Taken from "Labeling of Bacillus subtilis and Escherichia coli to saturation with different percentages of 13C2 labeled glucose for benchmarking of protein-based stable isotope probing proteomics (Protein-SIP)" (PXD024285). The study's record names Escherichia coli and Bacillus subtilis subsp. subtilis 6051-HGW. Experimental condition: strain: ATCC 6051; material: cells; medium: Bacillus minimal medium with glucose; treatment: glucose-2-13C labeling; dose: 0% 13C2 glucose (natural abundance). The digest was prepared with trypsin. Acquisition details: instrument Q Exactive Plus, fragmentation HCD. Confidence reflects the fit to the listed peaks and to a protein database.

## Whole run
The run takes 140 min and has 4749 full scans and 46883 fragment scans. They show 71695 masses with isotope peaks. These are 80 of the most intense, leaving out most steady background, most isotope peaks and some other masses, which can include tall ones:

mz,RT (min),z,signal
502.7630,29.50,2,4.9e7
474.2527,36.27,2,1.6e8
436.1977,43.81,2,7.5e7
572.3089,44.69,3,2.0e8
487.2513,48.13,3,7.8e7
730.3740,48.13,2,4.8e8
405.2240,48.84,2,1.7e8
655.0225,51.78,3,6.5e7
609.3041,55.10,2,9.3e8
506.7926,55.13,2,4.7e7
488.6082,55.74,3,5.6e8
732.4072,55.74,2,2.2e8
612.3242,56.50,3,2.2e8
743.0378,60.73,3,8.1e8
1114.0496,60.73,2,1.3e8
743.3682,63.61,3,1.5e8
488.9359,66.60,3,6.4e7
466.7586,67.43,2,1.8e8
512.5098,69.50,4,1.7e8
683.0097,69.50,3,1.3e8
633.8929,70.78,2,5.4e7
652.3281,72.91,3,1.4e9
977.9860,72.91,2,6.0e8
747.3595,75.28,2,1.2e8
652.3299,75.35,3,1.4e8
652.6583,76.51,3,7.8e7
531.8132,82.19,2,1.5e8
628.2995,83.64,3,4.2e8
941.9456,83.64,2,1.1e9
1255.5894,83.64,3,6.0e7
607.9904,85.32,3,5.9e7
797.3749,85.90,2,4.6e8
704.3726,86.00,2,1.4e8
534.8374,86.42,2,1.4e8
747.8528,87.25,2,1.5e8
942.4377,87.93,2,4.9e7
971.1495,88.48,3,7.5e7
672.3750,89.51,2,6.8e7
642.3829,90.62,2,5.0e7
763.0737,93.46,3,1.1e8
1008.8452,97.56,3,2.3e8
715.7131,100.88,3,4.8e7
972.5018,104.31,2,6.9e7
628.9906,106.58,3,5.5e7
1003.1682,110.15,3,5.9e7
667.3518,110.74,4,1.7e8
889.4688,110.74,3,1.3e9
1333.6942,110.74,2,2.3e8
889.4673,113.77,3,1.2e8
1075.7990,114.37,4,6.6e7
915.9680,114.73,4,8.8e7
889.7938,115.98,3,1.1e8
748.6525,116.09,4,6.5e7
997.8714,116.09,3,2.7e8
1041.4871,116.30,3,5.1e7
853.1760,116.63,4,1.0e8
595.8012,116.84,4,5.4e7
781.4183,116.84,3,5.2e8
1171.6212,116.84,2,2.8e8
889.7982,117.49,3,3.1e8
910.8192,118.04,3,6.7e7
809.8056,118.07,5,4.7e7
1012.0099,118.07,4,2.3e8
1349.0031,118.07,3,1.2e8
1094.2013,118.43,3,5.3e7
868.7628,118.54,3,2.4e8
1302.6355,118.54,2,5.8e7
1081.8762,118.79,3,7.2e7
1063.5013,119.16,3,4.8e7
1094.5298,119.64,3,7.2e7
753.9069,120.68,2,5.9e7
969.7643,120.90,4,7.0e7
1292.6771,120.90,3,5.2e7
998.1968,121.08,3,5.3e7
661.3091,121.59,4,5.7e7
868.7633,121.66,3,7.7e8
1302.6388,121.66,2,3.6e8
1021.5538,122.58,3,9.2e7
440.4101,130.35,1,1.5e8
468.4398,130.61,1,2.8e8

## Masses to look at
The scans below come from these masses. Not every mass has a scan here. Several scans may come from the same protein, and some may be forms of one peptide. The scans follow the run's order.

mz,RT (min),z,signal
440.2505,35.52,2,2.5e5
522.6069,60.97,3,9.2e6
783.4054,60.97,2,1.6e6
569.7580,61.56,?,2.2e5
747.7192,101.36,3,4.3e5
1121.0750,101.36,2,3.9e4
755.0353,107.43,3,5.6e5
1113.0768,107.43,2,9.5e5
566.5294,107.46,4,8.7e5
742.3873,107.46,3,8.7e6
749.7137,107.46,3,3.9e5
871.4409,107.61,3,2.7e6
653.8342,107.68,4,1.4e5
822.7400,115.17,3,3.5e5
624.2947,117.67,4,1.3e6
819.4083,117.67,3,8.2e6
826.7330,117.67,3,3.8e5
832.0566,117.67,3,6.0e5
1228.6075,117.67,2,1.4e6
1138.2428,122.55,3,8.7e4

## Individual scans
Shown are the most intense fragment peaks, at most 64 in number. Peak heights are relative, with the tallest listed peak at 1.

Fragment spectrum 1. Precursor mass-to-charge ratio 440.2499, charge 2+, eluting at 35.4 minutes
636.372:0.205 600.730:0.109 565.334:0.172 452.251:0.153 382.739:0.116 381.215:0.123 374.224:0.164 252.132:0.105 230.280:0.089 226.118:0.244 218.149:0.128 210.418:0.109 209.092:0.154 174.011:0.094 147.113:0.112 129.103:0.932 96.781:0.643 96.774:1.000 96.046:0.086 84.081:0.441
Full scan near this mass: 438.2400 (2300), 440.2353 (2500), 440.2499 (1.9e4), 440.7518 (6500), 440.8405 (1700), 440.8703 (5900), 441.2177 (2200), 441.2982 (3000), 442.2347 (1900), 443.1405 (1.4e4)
Peak assignments: y1 +K = 147.11; y2 +A = 218.15; y3 +Y = 381.22; y4 +A = 452.25; y5 +L = 565.33; y6 +A = 636.37; y7(2+) +K = 382.74; y1-H2O = 129.10; y7-NH3(2+) = 374.22; b2-H2O = 226.12; immonium K-NH3 = 84.08
Peptide call: DKALAYAK (very strong)
Source protein: Ketol-acid reductoisomerase (NADP(+)) (ilvC, P37253)

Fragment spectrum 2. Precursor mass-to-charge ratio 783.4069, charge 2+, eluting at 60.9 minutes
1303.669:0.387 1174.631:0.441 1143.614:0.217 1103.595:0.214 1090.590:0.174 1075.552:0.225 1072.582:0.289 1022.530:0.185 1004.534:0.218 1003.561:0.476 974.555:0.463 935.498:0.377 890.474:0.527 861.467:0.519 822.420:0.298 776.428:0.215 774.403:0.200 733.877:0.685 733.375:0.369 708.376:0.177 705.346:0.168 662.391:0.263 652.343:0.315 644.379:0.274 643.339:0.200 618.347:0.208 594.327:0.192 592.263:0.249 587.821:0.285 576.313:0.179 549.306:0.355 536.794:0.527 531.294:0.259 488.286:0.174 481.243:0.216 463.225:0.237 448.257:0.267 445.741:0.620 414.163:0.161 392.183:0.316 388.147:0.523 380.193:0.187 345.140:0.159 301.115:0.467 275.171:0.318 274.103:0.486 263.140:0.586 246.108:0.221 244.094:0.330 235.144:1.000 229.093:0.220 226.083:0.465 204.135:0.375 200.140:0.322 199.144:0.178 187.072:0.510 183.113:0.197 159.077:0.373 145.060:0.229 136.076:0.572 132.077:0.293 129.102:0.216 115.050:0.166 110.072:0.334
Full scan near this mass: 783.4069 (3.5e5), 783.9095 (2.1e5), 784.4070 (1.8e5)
Peak assignments: y2 +GK = 204.14; y3 +A = 275.17; y6 +ELT = 618.35; y7 +D = 733.38; y8 +K = 861.47; y9 +I = 974.56; y10 +E = 1103.60; y11 +A = 1174.63; y11(2+) = 587.82; y12 +E = 1303.67; y12(2+) = 652.34; y13(2+) +Y = 733.88; b2 +VY = 263.14; b3 +E = 392.18; b4 +A = 463.23; b5 +E = 592.26; b6 +I = 705.35; y1-H2O = 129.10; y12-H2O(2+) = 643.34; a2 = 235.14; prec-H2O(2+) = 774.40; immonium Y = 136.08
Peptide call: VYEAEIKDELTAGK (very strong)
Source protein: Ketol-acid reductoisomerase (NADP(+)) (ilvC, P37253)

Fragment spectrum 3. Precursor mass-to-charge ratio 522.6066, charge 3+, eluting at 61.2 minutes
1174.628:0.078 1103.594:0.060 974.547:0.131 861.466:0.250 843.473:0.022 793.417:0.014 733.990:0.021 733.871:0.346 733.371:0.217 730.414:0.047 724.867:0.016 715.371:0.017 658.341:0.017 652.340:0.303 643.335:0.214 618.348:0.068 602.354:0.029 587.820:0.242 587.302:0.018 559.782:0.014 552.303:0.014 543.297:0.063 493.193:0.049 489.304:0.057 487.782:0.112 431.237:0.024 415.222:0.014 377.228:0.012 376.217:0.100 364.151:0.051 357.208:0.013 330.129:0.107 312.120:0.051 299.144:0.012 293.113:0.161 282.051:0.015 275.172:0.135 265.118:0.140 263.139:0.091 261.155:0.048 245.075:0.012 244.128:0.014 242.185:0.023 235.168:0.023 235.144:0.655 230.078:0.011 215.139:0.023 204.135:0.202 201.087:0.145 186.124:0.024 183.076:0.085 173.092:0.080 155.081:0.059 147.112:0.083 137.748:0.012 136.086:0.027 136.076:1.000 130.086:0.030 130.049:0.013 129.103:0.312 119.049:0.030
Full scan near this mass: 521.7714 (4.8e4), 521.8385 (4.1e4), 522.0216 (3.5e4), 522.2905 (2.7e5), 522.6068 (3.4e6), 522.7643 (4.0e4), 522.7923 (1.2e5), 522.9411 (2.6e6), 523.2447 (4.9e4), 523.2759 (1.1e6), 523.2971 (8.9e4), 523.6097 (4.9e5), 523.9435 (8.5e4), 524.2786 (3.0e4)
The same neutral mass as scan 2, at another charge and at about the same time. Shared peaks include that scan's y7, y8, y9, y10, y11, y11(2+), y12(2+) and y13(2+).
Peak assignments: y1 +K = 147.11; y2 +G = 204.14; y3 +A = 275.17; y4 +T = 376.22; y5 +L = 489.30; y6 +E = 618.35; y7 +D = 733.37; y8 +K = 861.47; y8(2+) = 431.24; y9 +I = 974.55; y9(2+) = 487.78; y10 +E = 1103.59; y10(2+) = 552.30; y11 +A = 1174.63; y11(2+) = 587.82; y12(2+) +E = 652.34; y13(2+) +Y = 733.87; b2 +VY = 263.14; y1-H2O = 129.10; y1-NH3 = 130.09; y2-H2O = 186.12; y10-H2O(2+) = 543.30; y12-H2O(2+) = 643.34; y13-H2O(2+) = 724.87; a2 = 235.14; int TA-H2O = 155.08; int TA = 173.09; int EA-H2O = 183.08; int EA = 201.09; int LT = 215.14; int IK = 242.19; int KD = 244.13; int DE = 245.08; int YE-CO = 265.12; int YE = 293.11; int EAE-H2O = 312.12; int EAE = 330.13; int YEA = 364.15; int YEAE = 493.19; immonium Y = 136.08
Peptide call: VYEAEIKDELTAGK (very strong)
Source protein: Ketol-acid reductoisomerase (NADP(+)) (ilvC, P37253)

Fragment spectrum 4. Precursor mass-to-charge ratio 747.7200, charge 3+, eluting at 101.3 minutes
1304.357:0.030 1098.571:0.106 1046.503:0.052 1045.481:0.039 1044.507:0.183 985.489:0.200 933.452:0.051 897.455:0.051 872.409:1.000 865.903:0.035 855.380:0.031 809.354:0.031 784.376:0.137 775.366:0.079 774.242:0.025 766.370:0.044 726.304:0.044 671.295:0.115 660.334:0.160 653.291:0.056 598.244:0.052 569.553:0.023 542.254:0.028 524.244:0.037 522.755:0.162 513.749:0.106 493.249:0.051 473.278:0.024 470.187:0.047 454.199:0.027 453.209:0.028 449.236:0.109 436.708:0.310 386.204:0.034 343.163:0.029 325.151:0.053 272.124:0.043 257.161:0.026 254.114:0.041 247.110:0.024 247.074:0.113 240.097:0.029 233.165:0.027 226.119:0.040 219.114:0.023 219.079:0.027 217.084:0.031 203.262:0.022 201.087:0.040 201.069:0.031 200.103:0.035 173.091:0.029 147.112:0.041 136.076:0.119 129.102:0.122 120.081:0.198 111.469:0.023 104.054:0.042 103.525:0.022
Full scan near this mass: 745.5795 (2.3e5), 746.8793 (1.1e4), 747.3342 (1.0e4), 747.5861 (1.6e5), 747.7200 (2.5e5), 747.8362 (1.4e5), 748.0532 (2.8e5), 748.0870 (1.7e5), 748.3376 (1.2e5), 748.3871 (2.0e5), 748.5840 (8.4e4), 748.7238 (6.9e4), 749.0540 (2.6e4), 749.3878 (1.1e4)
Peak assignments: y1 +K = 147.11; y5 = 660.33; y6 +D = 775.37; y7 +P = 872.41; y7(2+) = 436.71; y8 +L = 985.49; y8(2+) = 493.25; y9 +L = 1098.57; b2 +EA = 201.09; b3 +A = 272.12; b4 +A = 343.16; b6 +QA = 542.25; b7 +E = 671.30; b8 +I = 784.38; b9 +I = 897.46; b10 +M(+15.99) = 1044.51; y1-H2O = 129.10; y2-H2O = 257.16; y3-NH3 = 386.20; y7-NH3 = 855.38; b3-H2O = 254.11; b4-H2O = 325.15; b5-H2O = 453.21; b5-NH3 = 454.20; b6-H2O = 524.24; b7-H2O = 653.29; b8-H2O = 766.37; a2 = 173.09; int AQ = 200.10; int M(+15.99)V-CO = 219.11; int M(+15.99)V = 247.11; int PDEQ = 470.19; int IIM(+15.99)V = 473.28; int PDEQQ = 598.24; int PDEQQQ = 726.30; immonium M = 104.05
Peptide call: EAAAQAEIIM(+15.99)VLLPDEQQQK (very strong)
Source protein: Ketol-acid reductoisomerase (NADP(+)) (ilvC, P37253)

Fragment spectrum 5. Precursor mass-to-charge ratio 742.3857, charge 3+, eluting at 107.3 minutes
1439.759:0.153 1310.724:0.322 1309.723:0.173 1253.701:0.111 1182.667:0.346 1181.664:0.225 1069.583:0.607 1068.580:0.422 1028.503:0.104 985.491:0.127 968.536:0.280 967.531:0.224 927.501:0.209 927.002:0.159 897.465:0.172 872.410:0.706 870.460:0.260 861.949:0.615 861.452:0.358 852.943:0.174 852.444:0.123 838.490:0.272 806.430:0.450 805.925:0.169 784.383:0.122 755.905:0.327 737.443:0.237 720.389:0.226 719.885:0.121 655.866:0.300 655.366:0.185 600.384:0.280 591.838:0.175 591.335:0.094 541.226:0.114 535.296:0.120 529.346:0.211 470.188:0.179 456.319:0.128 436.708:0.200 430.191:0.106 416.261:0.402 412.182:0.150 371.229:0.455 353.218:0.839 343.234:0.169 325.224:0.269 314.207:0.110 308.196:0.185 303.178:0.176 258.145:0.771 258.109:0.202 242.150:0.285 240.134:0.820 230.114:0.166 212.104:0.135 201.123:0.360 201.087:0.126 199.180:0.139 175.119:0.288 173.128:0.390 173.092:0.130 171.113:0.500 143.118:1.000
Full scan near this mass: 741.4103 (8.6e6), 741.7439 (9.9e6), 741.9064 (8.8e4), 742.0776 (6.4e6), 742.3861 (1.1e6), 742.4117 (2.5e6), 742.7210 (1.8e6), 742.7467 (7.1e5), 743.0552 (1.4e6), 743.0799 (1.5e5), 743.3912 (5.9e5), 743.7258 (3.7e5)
Against scan 4, this peptide measures about 16.00 Da lighter. The peaks in common include scan 4's b2, b8, b9, y7, y7(2+) and y8. Moved by the same mass: scan 4's b10 to 1028.50.
Peak assignments: y7 = 872.41; y7(2+) = 436.71; y8 +L = 985.49; b2 +EA = 201.09; b8 = 784.38; b9 +I = 897.47; b10 +M = 1028.50; y2-NH3 = 258.15; a2 = 173.09
Peptide call: EAAAQAEIIMVLLPDEQQQK (strong)
Source protein: Ketol-acid reductoisomerase (NADP(+)) (ilvC, P37253)

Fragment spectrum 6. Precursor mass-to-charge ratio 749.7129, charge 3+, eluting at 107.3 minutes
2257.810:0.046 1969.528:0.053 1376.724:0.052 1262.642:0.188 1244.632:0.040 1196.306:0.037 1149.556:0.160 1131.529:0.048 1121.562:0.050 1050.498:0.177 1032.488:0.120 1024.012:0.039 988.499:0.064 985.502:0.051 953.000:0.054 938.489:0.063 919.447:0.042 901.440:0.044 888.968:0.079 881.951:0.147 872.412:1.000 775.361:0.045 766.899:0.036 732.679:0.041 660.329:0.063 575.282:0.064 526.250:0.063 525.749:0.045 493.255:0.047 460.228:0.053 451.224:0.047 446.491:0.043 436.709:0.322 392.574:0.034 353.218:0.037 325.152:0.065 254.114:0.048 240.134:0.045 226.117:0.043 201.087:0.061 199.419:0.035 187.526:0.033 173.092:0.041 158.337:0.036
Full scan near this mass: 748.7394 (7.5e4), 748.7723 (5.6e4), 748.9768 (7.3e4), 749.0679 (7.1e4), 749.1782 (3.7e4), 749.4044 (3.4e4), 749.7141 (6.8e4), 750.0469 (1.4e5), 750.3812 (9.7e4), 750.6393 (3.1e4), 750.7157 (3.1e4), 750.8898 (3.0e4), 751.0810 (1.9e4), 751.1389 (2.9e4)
Against scan 5, the neutral mass is about 21.98 Da heavier. Shared peaks include that scan's b2, y7, y7(2+) and y8. Moved by the same mass: that scan's b9 to 919.45, b10 to 1050.50.
Peak assignments: y5 = 660.33; y6 +D = 775.36; y7 +P = 872.41; y7(2+) = 436.71; y8 +L = 985.50; y8(2+) = 493.26; y15(2+) = 888.97; y16(2+) +Q = 953.00; y17(2+) +A = 988.50; y18(2+) +A = 1024.01; b2 +EA = 201.09; b9 = 919.45; b10 +M = 1050.50; b11 +V = 1149.56; b12 +L = 1262.64; b3-H2O = 254.11; b4-H2O = 325.15; b9-H2O = 901.44; b10-H2O = 1032.49; b11-H2O = 1131.53; b12-H2O = 1244.63; a2 = 173.09; a11 = 1121.56
Peptide call: EAAAQAEIIMVLLPDEQQQK, carrying a sodium ion in place of a proton (+21.982 Da) at an undetermined site (strong)
Source protein: Ketol-acid reductoisomerase (NADP(+)) (ilvC, P37253)

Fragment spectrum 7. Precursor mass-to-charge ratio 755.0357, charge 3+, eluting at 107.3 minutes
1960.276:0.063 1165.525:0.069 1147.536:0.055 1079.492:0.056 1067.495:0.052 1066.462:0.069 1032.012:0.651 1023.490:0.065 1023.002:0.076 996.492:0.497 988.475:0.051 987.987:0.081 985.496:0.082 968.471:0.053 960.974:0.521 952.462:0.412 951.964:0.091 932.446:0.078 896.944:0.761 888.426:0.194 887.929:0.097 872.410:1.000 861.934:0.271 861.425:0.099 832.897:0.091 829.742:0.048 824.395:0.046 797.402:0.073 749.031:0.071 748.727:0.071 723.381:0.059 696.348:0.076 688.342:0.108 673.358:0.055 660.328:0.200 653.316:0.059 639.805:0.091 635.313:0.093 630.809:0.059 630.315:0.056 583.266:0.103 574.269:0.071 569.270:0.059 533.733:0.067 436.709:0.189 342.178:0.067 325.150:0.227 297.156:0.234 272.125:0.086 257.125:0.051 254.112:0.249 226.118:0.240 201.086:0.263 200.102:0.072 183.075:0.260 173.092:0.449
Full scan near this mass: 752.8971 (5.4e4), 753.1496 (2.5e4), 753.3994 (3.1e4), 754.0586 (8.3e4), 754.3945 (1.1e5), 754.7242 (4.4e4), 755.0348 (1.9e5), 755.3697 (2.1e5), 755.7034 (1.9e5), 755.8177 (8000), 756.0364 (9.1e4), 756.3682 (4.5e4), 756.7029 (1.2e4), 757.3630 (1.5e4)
Against scan 5, this peptide measures about 37.95 Da heavier. Shared peaks include scan 5's b2, y7, y7(2+) and y8. Moved by the same mass: that scan's b10 to 1066.46.
Peak assignments: y5 = 660.33; y7 +PD = 872.41; y7(2+) = 436.71; y8 +L = 985.50; y14(2+) = 861.43; y15(2+) +A = 896.94; y16(2+) +Q = 960.97; y17(2+) +A = 996.49; y18(2+) +A = 1032.01; y18(3+) = 688.34; b2 +EA = 201.09; b3 +A = 272.13; b10 = 1066.46; b11 +V = 1165.53; y8-NH3 = 968.47; y15-NH3(2+) = 888.43; y16-H2O(2+) = 951.96; y16-NH3(2+) = 952.46; y17-NH3(2+) = 987.99; y18-H2O(2+) = 1023.00; y18-NH3(2+) = 1023.49; b2-H2O = 183.08; b3-H2O = 254.11; b4-H2O = 325.15; a2 = 173.09; prec-H2O(3+) = 749.03; int AQ = 200.10; int QQ = 257.13; int AAAQ = 342.18
Peptide call: EAAAQAEIIMVLLPDEQQQK with a calcium ion in place of two protons (+37.947 Da); the site is not settled (strong)
Source protein: Ketol-acid reductoisomerase (NADP(+)) (ilvC, P37253)

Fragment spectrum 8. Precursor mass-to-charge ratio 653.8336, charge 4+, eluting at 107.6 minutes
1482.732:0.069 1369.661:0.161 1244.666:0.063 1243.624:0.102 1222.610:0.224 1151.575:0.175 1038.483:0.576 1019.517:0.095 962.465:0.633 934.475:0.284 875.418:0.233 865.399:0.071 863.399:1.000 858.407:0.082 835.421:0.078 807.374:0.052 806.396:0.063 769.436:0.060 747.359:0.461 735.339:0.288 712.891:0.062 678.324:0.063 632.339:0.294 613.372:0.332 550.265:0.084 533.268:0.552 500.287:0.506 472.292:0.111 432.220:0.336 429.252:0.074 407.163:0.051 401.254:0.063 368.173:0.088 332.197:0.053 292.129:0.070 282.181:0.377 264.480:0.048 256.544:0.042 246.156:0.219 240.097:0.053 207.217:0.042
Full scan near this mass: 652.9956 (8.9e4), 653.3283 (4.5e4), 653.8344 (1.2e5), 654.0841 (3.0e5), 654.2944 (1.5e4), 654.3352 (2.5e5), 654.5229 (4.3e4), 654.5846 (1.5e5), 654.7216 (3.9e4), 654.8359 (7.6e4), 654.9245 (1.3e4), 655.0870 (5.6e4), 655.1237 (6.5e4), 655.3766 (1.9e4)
Peak assignments: y2 +AR = 246.16; y4 +GE = 432.22; y5 +T = 533.27; y6 +V = 632.34; y7 +D = 747.36; y8 +Q = 875.42; y9 +Y = 1038.48; y10 +I = 1151.58; y11 +A = 1222.61; y12 +F = 1369.66; y13 +L = 1482.73; b4 = 550.27; b5 +Q = 678.32; b6 +G = 735.34; b6(2+) = 368.17; b8 +AG = 863.40; b9 +V = 962.47; b12 +PAL = 1243.62; y8-NH3 = 858.41; a9 = 934.48; int PAL = 282.18; int YQ = 292.13; int ALF = 332.20; int PALF = 429.25; int PALFA = 500.29; int PALFAI = 613.37
Peptide call: RTYEQGAGVPALFAIYQDVTGEAR (very strong)
Source protein: Ketol-acid reductoisomerase (NADP(+)) (ilvC, P37253)

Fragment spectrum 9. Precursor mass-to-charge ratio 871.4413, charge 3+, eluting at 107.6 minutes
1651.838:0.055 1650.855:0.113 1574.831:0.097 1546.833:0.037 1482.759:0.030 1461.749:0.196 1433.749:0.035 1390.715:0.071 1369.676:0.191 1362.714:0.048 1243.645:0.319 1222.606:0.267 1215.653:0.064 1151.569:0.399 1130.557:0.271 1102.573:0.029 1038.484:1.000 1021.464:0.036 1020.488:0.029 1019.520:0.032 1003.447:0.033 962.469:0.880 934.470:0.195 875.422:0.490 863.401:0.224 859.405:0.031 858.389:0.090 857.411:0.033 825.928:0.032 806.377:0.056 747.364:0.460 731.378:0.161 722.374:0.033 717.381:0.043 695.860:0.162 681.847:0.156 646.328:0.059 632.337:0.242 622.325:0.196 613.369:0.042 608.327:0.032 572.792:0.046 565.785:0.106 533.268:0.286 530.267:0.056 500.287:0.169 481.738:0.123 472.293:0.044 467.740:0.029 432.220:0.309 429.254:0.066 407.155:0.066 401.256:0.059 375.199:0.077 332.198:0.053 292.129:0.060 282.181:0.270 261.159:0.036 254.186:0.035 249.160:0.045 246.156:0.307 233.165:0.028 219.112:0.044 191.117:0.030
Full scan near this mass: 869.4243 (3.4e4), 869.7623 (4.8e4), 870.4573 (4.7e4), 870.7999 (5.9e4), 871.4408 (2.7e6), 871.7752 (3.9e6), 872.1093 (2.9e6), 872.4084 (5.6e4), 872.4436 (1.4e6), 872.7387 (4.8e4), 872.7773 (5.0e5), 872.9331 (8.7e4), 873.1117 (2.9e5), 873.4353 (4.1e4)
Same neutral mass as scan 8, at another charge and at about the same time. Recurring here: scan 8's y6, y7, y8, y9, y10, y11, y12 and y13.
Peak assignments: y2 +AR = 246.16; y3 +E = 375.20; y4 +G = 432.22; y5 +T = 533.27; y6 +V = 632.34; y7 +D = 747.36; y8 +Q = 875.42; y9 +Y = 1038.48; y10 +I = 1151.57; y11 +A = 1222.61; y12 +F = 1369.68; y13 +L = 1482.76; y15 +PA = 1650.86; y15(2+) = 825.93; b7 = 806.38; b8 +G = 863.40; b9 +V = 962.47; b9(2+) = 481.74; b10(2+) +P = 530.27; b11 +A = 1130.56; b11(2+) = 565.79; b12 +L = 1243.65; b12(2+) = 622.33; b13 +F = 1390.72; b13(2+) = 695.86; b14 +A = 1461.75; b14(2+) = 731.38; b15 +I = 1574.83; y8-H2O = 857.41; y8-NH3 = 858.39; y9-NH3 = 1021.46; b14-H2O(2+) = 722.37; a9 = 934.47; a12 = 1215.65; a13 = 1362.71; a14 = 1433.75; a15 = 1546.83; int FA-CO = 191.12; int FA = 219.11; int LF-CO = 233.17; int LF = 261.16; int PAL = 282.18; int YQ = 292.13; int ALF = 332.20; int YQD = 407.16; int PALFA = 500.29; int PALFAI = 613.37
Peptide call: RTYEQGAGVPALFAIYQDVTGEAR (very strong)
Source protein: Ketol-acid reductoisomerase (NADP(+)) (ilvC, P37253)

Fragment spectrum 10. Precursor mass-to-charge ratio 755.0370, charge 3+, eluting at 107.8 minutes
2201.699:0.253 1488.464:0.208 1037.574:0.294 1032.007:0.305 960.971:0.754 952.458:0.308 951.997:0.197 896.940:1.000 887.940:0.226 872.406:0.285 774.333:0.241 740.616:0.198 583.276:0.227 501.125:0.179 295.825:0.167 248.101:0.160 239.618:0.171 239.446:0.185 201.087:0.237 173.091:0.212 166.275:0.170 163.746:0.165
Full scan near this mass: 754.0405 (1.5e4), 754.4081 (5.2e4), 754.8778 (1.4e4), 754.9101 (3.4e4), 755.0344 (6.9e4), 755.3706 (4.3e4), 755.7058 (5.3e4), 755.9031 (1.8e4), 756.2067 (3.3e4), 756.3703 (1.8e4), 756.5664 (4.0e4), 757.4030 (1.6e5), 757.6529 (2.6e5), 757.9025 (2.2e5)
Peak assignments: y7 = 872.41; y15(2+) = 896.94; y16(2+) +Q = 960.97; y18(2+) +AA = 1032.01; b2 +EA = 201.09; y15-H2O(2+) = 887.94; y16-NH3(2+) = 952.46; a2 = 173.09
Peptide call: EAAAQAEIIMVLLPDEQQQK, carrying a calcium ion in place of two protons (+37.947 Da) at an undetermined site (weak)
Source protein: Ketol-acid reductoisomerase (NADP(+)) (ilvC, P37253), if the peptide is right

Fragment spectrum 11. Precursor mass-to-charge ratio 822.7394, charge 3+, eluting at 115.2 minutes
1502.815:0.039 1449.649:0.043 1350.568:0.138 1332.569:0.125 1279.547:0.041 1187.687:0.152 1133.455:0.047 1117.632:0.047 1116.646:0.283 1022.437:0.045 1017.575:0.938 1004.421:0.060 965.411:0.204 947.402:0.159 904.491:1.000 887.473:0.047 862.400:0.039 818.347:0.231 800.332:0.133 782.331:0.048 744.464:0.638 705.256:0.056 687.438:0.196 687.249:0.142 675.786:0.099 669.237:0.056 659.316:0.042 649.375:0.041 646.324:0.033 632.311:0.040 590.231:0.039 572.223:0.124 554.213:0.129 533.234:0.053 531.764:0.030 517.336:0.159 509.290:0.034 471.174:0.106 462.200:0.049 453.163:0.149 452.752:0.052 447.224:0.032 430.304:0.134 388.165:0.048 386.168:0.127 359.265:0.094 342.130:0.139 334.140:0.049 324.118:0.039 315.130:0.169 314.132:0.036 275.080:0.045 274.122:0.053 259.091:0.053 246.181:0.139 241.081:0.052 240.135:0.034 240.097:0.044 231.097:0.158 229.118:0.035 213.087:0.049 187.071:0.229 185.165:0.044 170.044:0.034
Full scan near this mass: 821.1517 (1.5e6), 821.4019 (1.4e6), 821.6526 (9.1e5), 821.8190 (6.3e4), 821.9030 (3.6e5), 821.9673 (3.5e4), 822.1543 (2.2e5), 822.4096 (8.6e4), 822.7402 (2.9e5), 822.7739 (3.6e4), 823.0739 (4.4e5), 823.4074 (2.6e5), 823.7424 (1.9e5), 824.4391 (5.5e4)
Peak assignments: y2 +VK = 246.18; y3 +L = 359.27; y4 +A = 430.30; y5 +S = 517.34; y7 +GL = 687.44; y8 +G = 744.46; y9 +C(+57.02) = 904.49; y9(2+) = 452.75; y10 +L = 1017.58; y10(2+) = 509.29; y11 +V = 1116.65; y12 +A = 1187.69; b2 +EE = 259.09; b5 +TET = 590.23; b6 +D = 705.26; b7 +L = 818.35; b8 +F = 965.41; b9 +G = 1022.44; b11 +EQ = 1279.55; b12 +A = 1350.57; b13 +V = 1449.65; y9-NH3 = 887.47; y13-H2O(2+) = 649.38; b2-H2O = 241.08; b3-H2O = 342.13; b4-H2O = 471.17; b5-H2O = 572.22; b6-H2O = 687.25; b7-H2O = 800.33; b8-H2O = 947.40; b9-H2O = 1004.42; b10-H2O = 1133.46; b12-H2O = 1332.57; a2 = 231.10; int GE = 187.07; int DL = 229.12; int LC(+57.02) = 274.12; int C(+57.02)GG = 275.08; int GEQ = 315.13; int FGE = 334.14; int GEQA = 386.17; int LC(+57.02)GG = 388.17; int LFGE = 447.22; int FGEQ = 462.20
Peptide call: EETETDLFGEQAVLC(+57.02)GGLSALVK (very strong)
Source protein: Ketol-acid reductoisomerase (NADP(+)) (ilvC, P37253)

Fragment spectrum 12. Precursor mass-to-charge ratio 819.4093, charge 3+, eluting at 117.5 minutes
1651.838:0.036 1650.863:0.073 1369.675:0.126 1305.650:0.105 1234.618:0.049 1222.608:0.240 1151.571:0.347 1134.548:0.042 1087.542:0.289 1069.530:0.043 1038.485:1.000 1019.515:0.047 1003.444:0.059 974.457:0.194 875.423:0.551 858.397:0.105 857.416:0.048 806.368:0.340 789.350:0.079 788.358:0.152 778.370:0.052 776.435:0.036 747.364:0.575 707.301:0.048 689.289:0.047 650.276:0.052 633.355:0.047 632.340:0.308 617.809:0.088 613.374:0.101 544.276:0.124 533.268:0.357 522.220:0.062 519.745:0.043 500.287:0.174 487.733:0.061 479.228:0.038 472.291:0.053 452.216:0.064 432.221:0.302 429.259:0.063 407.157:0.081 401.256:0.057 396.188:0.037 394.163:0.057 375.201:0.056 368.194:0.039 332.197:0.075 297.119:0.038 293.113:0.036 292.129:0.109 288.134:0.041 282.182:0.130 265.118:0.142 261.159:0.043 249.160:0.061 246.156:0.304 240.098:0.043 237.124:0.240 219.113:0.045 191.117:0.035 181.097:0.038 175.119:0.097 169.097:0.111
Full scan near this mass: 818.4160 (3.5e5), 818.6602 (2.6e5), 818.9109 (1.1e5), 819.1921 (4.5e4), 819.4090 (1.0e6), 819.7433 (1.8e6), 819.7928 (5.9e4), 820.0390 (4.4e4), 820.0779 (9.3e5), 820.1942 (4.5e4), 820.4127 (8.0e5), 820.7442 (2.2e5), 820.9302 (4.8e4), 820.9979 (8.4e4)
Relative to scan 9, this peptide measures about 156.10 Da lighter. The peaks in common include that scan's y6, y7, y8, y9, y10, y11, y12 and y15. Shifted by that mass: that scan's b7 to 650.28 (b6 here), b8 to 707.30 (b7 here), b9 to 806.37 (b8 here), b11 to 974.46 (b10 here), b12 to 1087.54 (b11 here).
Peak assignments: y1 +R = 175.12; y2 +A = 246.16; y3 +E = 375.20; y4 +G = 432.22; y5 +T = 533.27; y6 +V = 632.34; y7 +D = 747.36; y8 +Q = 875.42; y9 +Y = 1038.49; y9(2+) = 519.75; y10 +I = 1151.57; y11 +A = 1222.61; y12 +F = 1369.68; y15 +PAL = 1650.86; b2 +TY = 265.12; b3 +E = 394.16; b4 +Q = 522.22; b6 +GA = 650.28; b7 +G = 707.30; b8 +V = 806.37; b10 +PA = 974.46; b11 +L = 1087.54; b12 +F = 1234.62; b13 +A = 1305.65; y8-H2O = 857.42; y8-NH3 = 858.40; y10-NH3 = 1134.55; b7-H2O = 689.29; b8-H2O = 788.36; b8-NH3 = 789.35; b11-H2O = 1069.53; a2 = 237.12; a8 = 778.37; int PA = 169.10; int FA-CO = 191.12; int FA = 219.11; int LF = 261.16; int PAL = 282.18; int YQ = 292.13; int YE = 293.11; int ALF = 332.20; int YQD = 407.16; int PALFA = 500.29; int PALFAI = 613.37
Peptide call: TYEQGAGVPALFAIYQDVTGEAR (very strong)
Source protein: Ketol-acid reductoisomerase (NADP(+)) (ilvC, P37253)

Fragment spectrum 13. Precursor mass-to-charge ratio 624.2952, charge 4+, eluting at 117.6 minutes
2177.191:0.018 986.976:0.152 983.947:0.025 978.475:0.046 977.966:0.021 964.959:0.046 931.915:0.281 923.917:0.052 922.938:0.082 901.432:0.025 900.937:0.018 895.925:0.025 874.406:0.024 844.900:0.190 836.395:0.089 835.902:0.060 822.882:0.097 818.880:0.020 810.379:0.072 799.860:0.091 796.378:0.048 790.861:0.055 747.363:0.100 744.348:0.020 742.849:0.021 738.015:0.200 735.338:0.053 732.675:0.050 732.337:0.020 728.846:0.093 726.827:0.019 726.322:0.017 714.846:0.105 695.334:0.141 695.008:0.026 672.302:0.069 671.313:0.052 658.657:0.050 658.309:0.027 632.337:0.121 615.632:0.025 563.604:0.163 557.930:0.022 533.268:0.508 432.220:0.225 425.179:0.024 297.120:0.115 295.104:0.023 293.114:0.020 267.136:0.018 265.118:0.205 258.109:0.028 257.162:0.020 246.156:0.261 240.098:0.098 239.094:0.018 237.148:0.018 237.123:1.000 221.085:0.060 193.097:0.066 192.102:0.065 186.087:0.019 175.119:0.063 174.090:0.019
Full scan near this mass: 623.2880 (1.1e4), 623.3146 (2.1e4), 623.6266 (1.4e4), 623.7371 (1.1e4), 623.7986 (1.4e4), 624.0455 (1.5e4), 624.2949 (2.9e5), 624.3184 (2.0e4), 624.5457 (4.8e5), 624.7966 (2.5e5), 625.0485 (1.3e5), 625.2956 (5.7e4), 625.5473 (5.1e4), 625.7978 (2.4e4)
Peak assignments: y1 +R = 175.12; y2 +A = 246.16; y4 +GE = 432.22; y5 +T = 533.27; y5(2+) = 267.14; y6 +V = 632.34; y14(2+) = 796.38; y15(2+) +P = 844.90; y17(2+) +GV = 922.94; y19(2+) +GA = 986.98; b2 +TY = 265.12; y15-H2O(2+) = 835.90; y15-NH3(2+) = 836.40; y19-H2O(2+) = 977.97; a2 = 237.12; int QG = 186.09; int EQ-H2O = 240.10; int EQ = 258.11; int YE = 293.11; y19-H2O(2+) iso1 = 978.48
Peptide call: TYEQGAGVPALFAIYQDVTGEAR plus a calcium ion in place of two protons (+37.947 Da), site not determined (weak)
Source protein: Ketol-acid reductoisomerase (NADP(+)) (ilvC, P37253), if the peptide is right

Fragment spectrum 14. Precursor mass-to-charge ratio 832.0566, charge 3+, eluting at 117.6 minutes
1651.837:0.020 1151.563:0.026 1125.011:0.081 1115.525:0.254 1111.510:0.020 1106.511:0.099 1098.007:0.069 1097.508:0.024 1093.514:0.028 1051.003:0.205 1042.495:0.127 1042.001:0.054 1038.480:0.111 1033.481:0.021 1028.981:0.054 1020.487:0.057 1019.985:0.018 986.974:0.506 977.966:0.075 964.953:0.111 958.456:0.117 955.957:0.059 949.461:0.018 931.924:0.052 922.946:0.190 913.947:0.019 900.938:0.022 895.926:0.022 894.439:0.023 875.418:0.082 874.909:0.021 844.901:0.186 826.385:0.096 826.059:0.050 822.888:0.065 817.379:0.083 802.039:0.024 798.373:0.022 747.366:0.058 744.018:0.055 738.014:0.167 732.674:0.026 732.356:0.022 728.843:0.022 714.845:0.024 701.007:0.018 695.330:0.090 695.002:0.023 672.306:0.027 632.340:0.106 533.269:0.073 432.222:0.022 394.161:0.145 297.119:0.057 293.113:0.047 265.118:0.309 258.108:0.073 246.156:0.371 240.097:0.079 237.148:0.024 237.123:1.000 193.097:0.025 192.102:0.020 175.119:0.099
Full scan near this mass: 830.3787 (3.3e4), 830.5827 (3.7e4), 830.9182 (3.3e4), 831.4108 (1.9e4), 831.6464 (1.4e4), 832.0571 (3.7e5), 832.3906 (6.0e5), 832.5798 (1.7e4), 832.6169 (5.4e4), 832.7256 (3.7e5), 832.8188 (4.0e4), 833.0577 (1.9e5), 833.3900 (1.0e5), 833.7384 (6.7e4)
Peak assignments: -
Peptide call: no reliable match

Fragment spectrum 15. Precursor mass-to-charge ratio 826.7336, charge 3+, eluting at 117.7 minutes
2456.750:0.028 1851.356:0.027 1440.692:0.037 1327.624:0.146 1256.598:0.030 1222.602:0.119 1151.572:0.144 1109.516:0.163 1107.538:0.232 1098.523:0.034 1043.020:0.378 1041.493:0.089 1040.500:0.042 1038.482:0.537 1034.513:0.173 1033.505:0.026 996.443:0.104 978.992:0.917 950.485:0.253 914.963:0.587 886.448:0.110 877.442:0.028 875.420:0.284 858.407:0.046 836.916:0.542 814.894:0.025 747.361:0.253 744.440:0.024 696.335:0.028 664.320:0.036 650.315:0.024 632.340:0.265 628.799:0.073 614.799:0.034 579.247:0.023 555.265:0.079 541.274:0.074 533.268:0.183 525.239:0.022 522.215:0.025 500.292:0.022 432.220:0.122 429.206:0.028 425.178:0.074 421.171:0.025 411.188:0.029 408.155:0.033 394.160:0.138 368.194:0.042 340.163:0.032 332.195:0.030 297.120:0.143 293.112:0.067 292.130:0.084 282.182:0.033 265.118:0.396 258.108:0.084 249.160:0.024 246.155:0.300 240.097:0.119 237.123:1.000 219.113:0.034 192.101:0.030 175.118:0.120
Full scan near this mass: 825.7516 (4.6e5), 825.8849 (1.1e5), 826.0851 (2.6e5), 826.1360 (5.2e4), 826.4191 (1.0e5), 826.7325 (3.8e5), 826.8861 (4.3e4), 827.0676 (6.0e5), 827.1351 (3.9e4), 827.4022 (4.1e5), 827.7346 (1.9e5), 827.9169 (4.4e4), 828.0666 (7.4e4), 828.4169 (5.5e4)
Peak assignments: -
Peptide call: unknown

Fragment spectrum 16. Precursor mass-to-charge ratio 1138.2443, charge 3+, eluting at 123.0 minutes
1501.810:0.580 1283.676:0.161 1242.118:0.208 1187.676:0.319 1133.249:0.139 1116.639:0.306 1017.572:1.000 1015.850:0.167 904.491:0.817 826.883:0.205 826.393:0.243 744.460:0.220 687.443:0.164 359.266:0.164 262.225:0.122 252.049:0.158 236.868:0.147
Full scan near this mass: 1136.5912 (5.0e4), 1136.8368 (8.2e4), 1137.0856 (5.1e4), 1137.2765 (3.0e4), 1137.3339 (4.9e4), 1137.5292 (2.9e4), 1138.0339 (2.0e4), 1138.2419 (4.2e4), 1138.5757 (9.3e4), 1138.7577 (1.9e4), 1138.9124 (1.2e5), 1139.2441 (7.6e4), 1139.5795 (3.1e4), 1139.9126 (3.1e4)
Relative to scan 11, this peptide measures about 946.51 Da heavier. Recurring here: that scan's y3, y7, y8, y9, y10, y11 and y12.
Peak assignments: y3 +LVK = 359.27; y7 = 687.44; y8 +G = 744.46; y9 +C(+57.02) = 904.49; y10 +L = 1017.57; y11 +V = 1116.64; y12 +A = 1187.68; y15 +GEQ = 1501.81; b15(2+) = 826.39
Peptide call: AGVLETTFKEETETDLFGEQAVLC(+57.02)GGLSALVK (strong)
Source protein: Ketol-acid reductoisomerase (NADP(+)) (ilvC, P37253)

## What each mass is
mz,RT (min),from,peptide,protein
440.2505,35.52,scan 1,DKALAYAK,ilvC
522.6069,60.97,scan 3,VYEAEIKDELTAGK,ilvC
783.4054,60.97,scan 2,VYEAEIKDELTAGK,ilvC
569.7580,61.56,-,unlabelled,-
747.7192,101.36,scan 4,EAAAQAEIIM(+15.99)VLLPDEQQQK,ilvC
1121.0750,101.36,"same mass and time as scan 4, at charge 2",EAAAQAEIIM(+15.99)VLLPDEQQQK,ilvC
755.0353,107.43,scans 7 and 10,"EAAAQAEIIMVLLPDEQQQK and a calcium ion in place of two protons (+37.947 Da), position not fixed by the fragments",ilvC
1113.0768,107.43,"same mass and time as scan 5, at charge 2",EAAAQAEIIMVLLPDEQQQK,ilvC
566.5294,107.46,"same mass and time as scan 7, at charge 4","EAAAQAEIIMVLLPDEQQQK and a calcium ion in place of two protons (+37.947 Da), position not fixed by the fragments",ilvC
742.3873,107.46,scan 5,EAAAQAEIIMVLLPDEQQQK,ilvC
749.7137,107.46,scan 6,"EAAAQAEIIMVLLPDEQQQK and a sodium ion in place of a proton (+21.982 Da), position not fixed by the fragments",ilvC
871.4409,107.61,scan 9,RTYEQGAGVPALFAIYQDVTGEAR,ilvC
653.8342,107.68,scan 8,RTYEQGAGVPALFAIYQDVTGEAR,ilvC
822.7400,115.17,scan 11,EETETDLFGEQAVLC(+57.02)GGLSALVK,ilvC
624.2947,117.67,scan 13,"TYEQGAGVPALFAIYQDVTGEAR and a calcium ion in place of two protons (+37.947 Da), position not fixed by the fragments (only a guess)","ilvC, if the peptide is right"
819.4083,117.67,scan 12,TYEQGAGVPALFAIYQDVTGEAR,ilvC
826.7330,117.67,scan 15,unlabelled,-
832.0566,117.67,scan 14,unlabelled,-
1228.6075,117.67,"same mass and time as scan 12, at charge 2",TYEQGAGVPALFAIYQDVTGEAR,ilvC
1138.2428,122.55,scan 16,AGVLETTFKEETETDLFGEQAVLC(+57.02)GGLSALVK,ilvC

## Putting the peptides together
- Scans 1, 2, 3, 4, 5, 6, 7, 8, 9, 11, 12 and 16: 7 peptides of Ketol-acid reductoisomerase (NADP(+)) (ilvC, P37253). These scans cover residues 68-101, 138-169 and 176-207 of its 342 residues. Scans 10 and 13 may belong here too.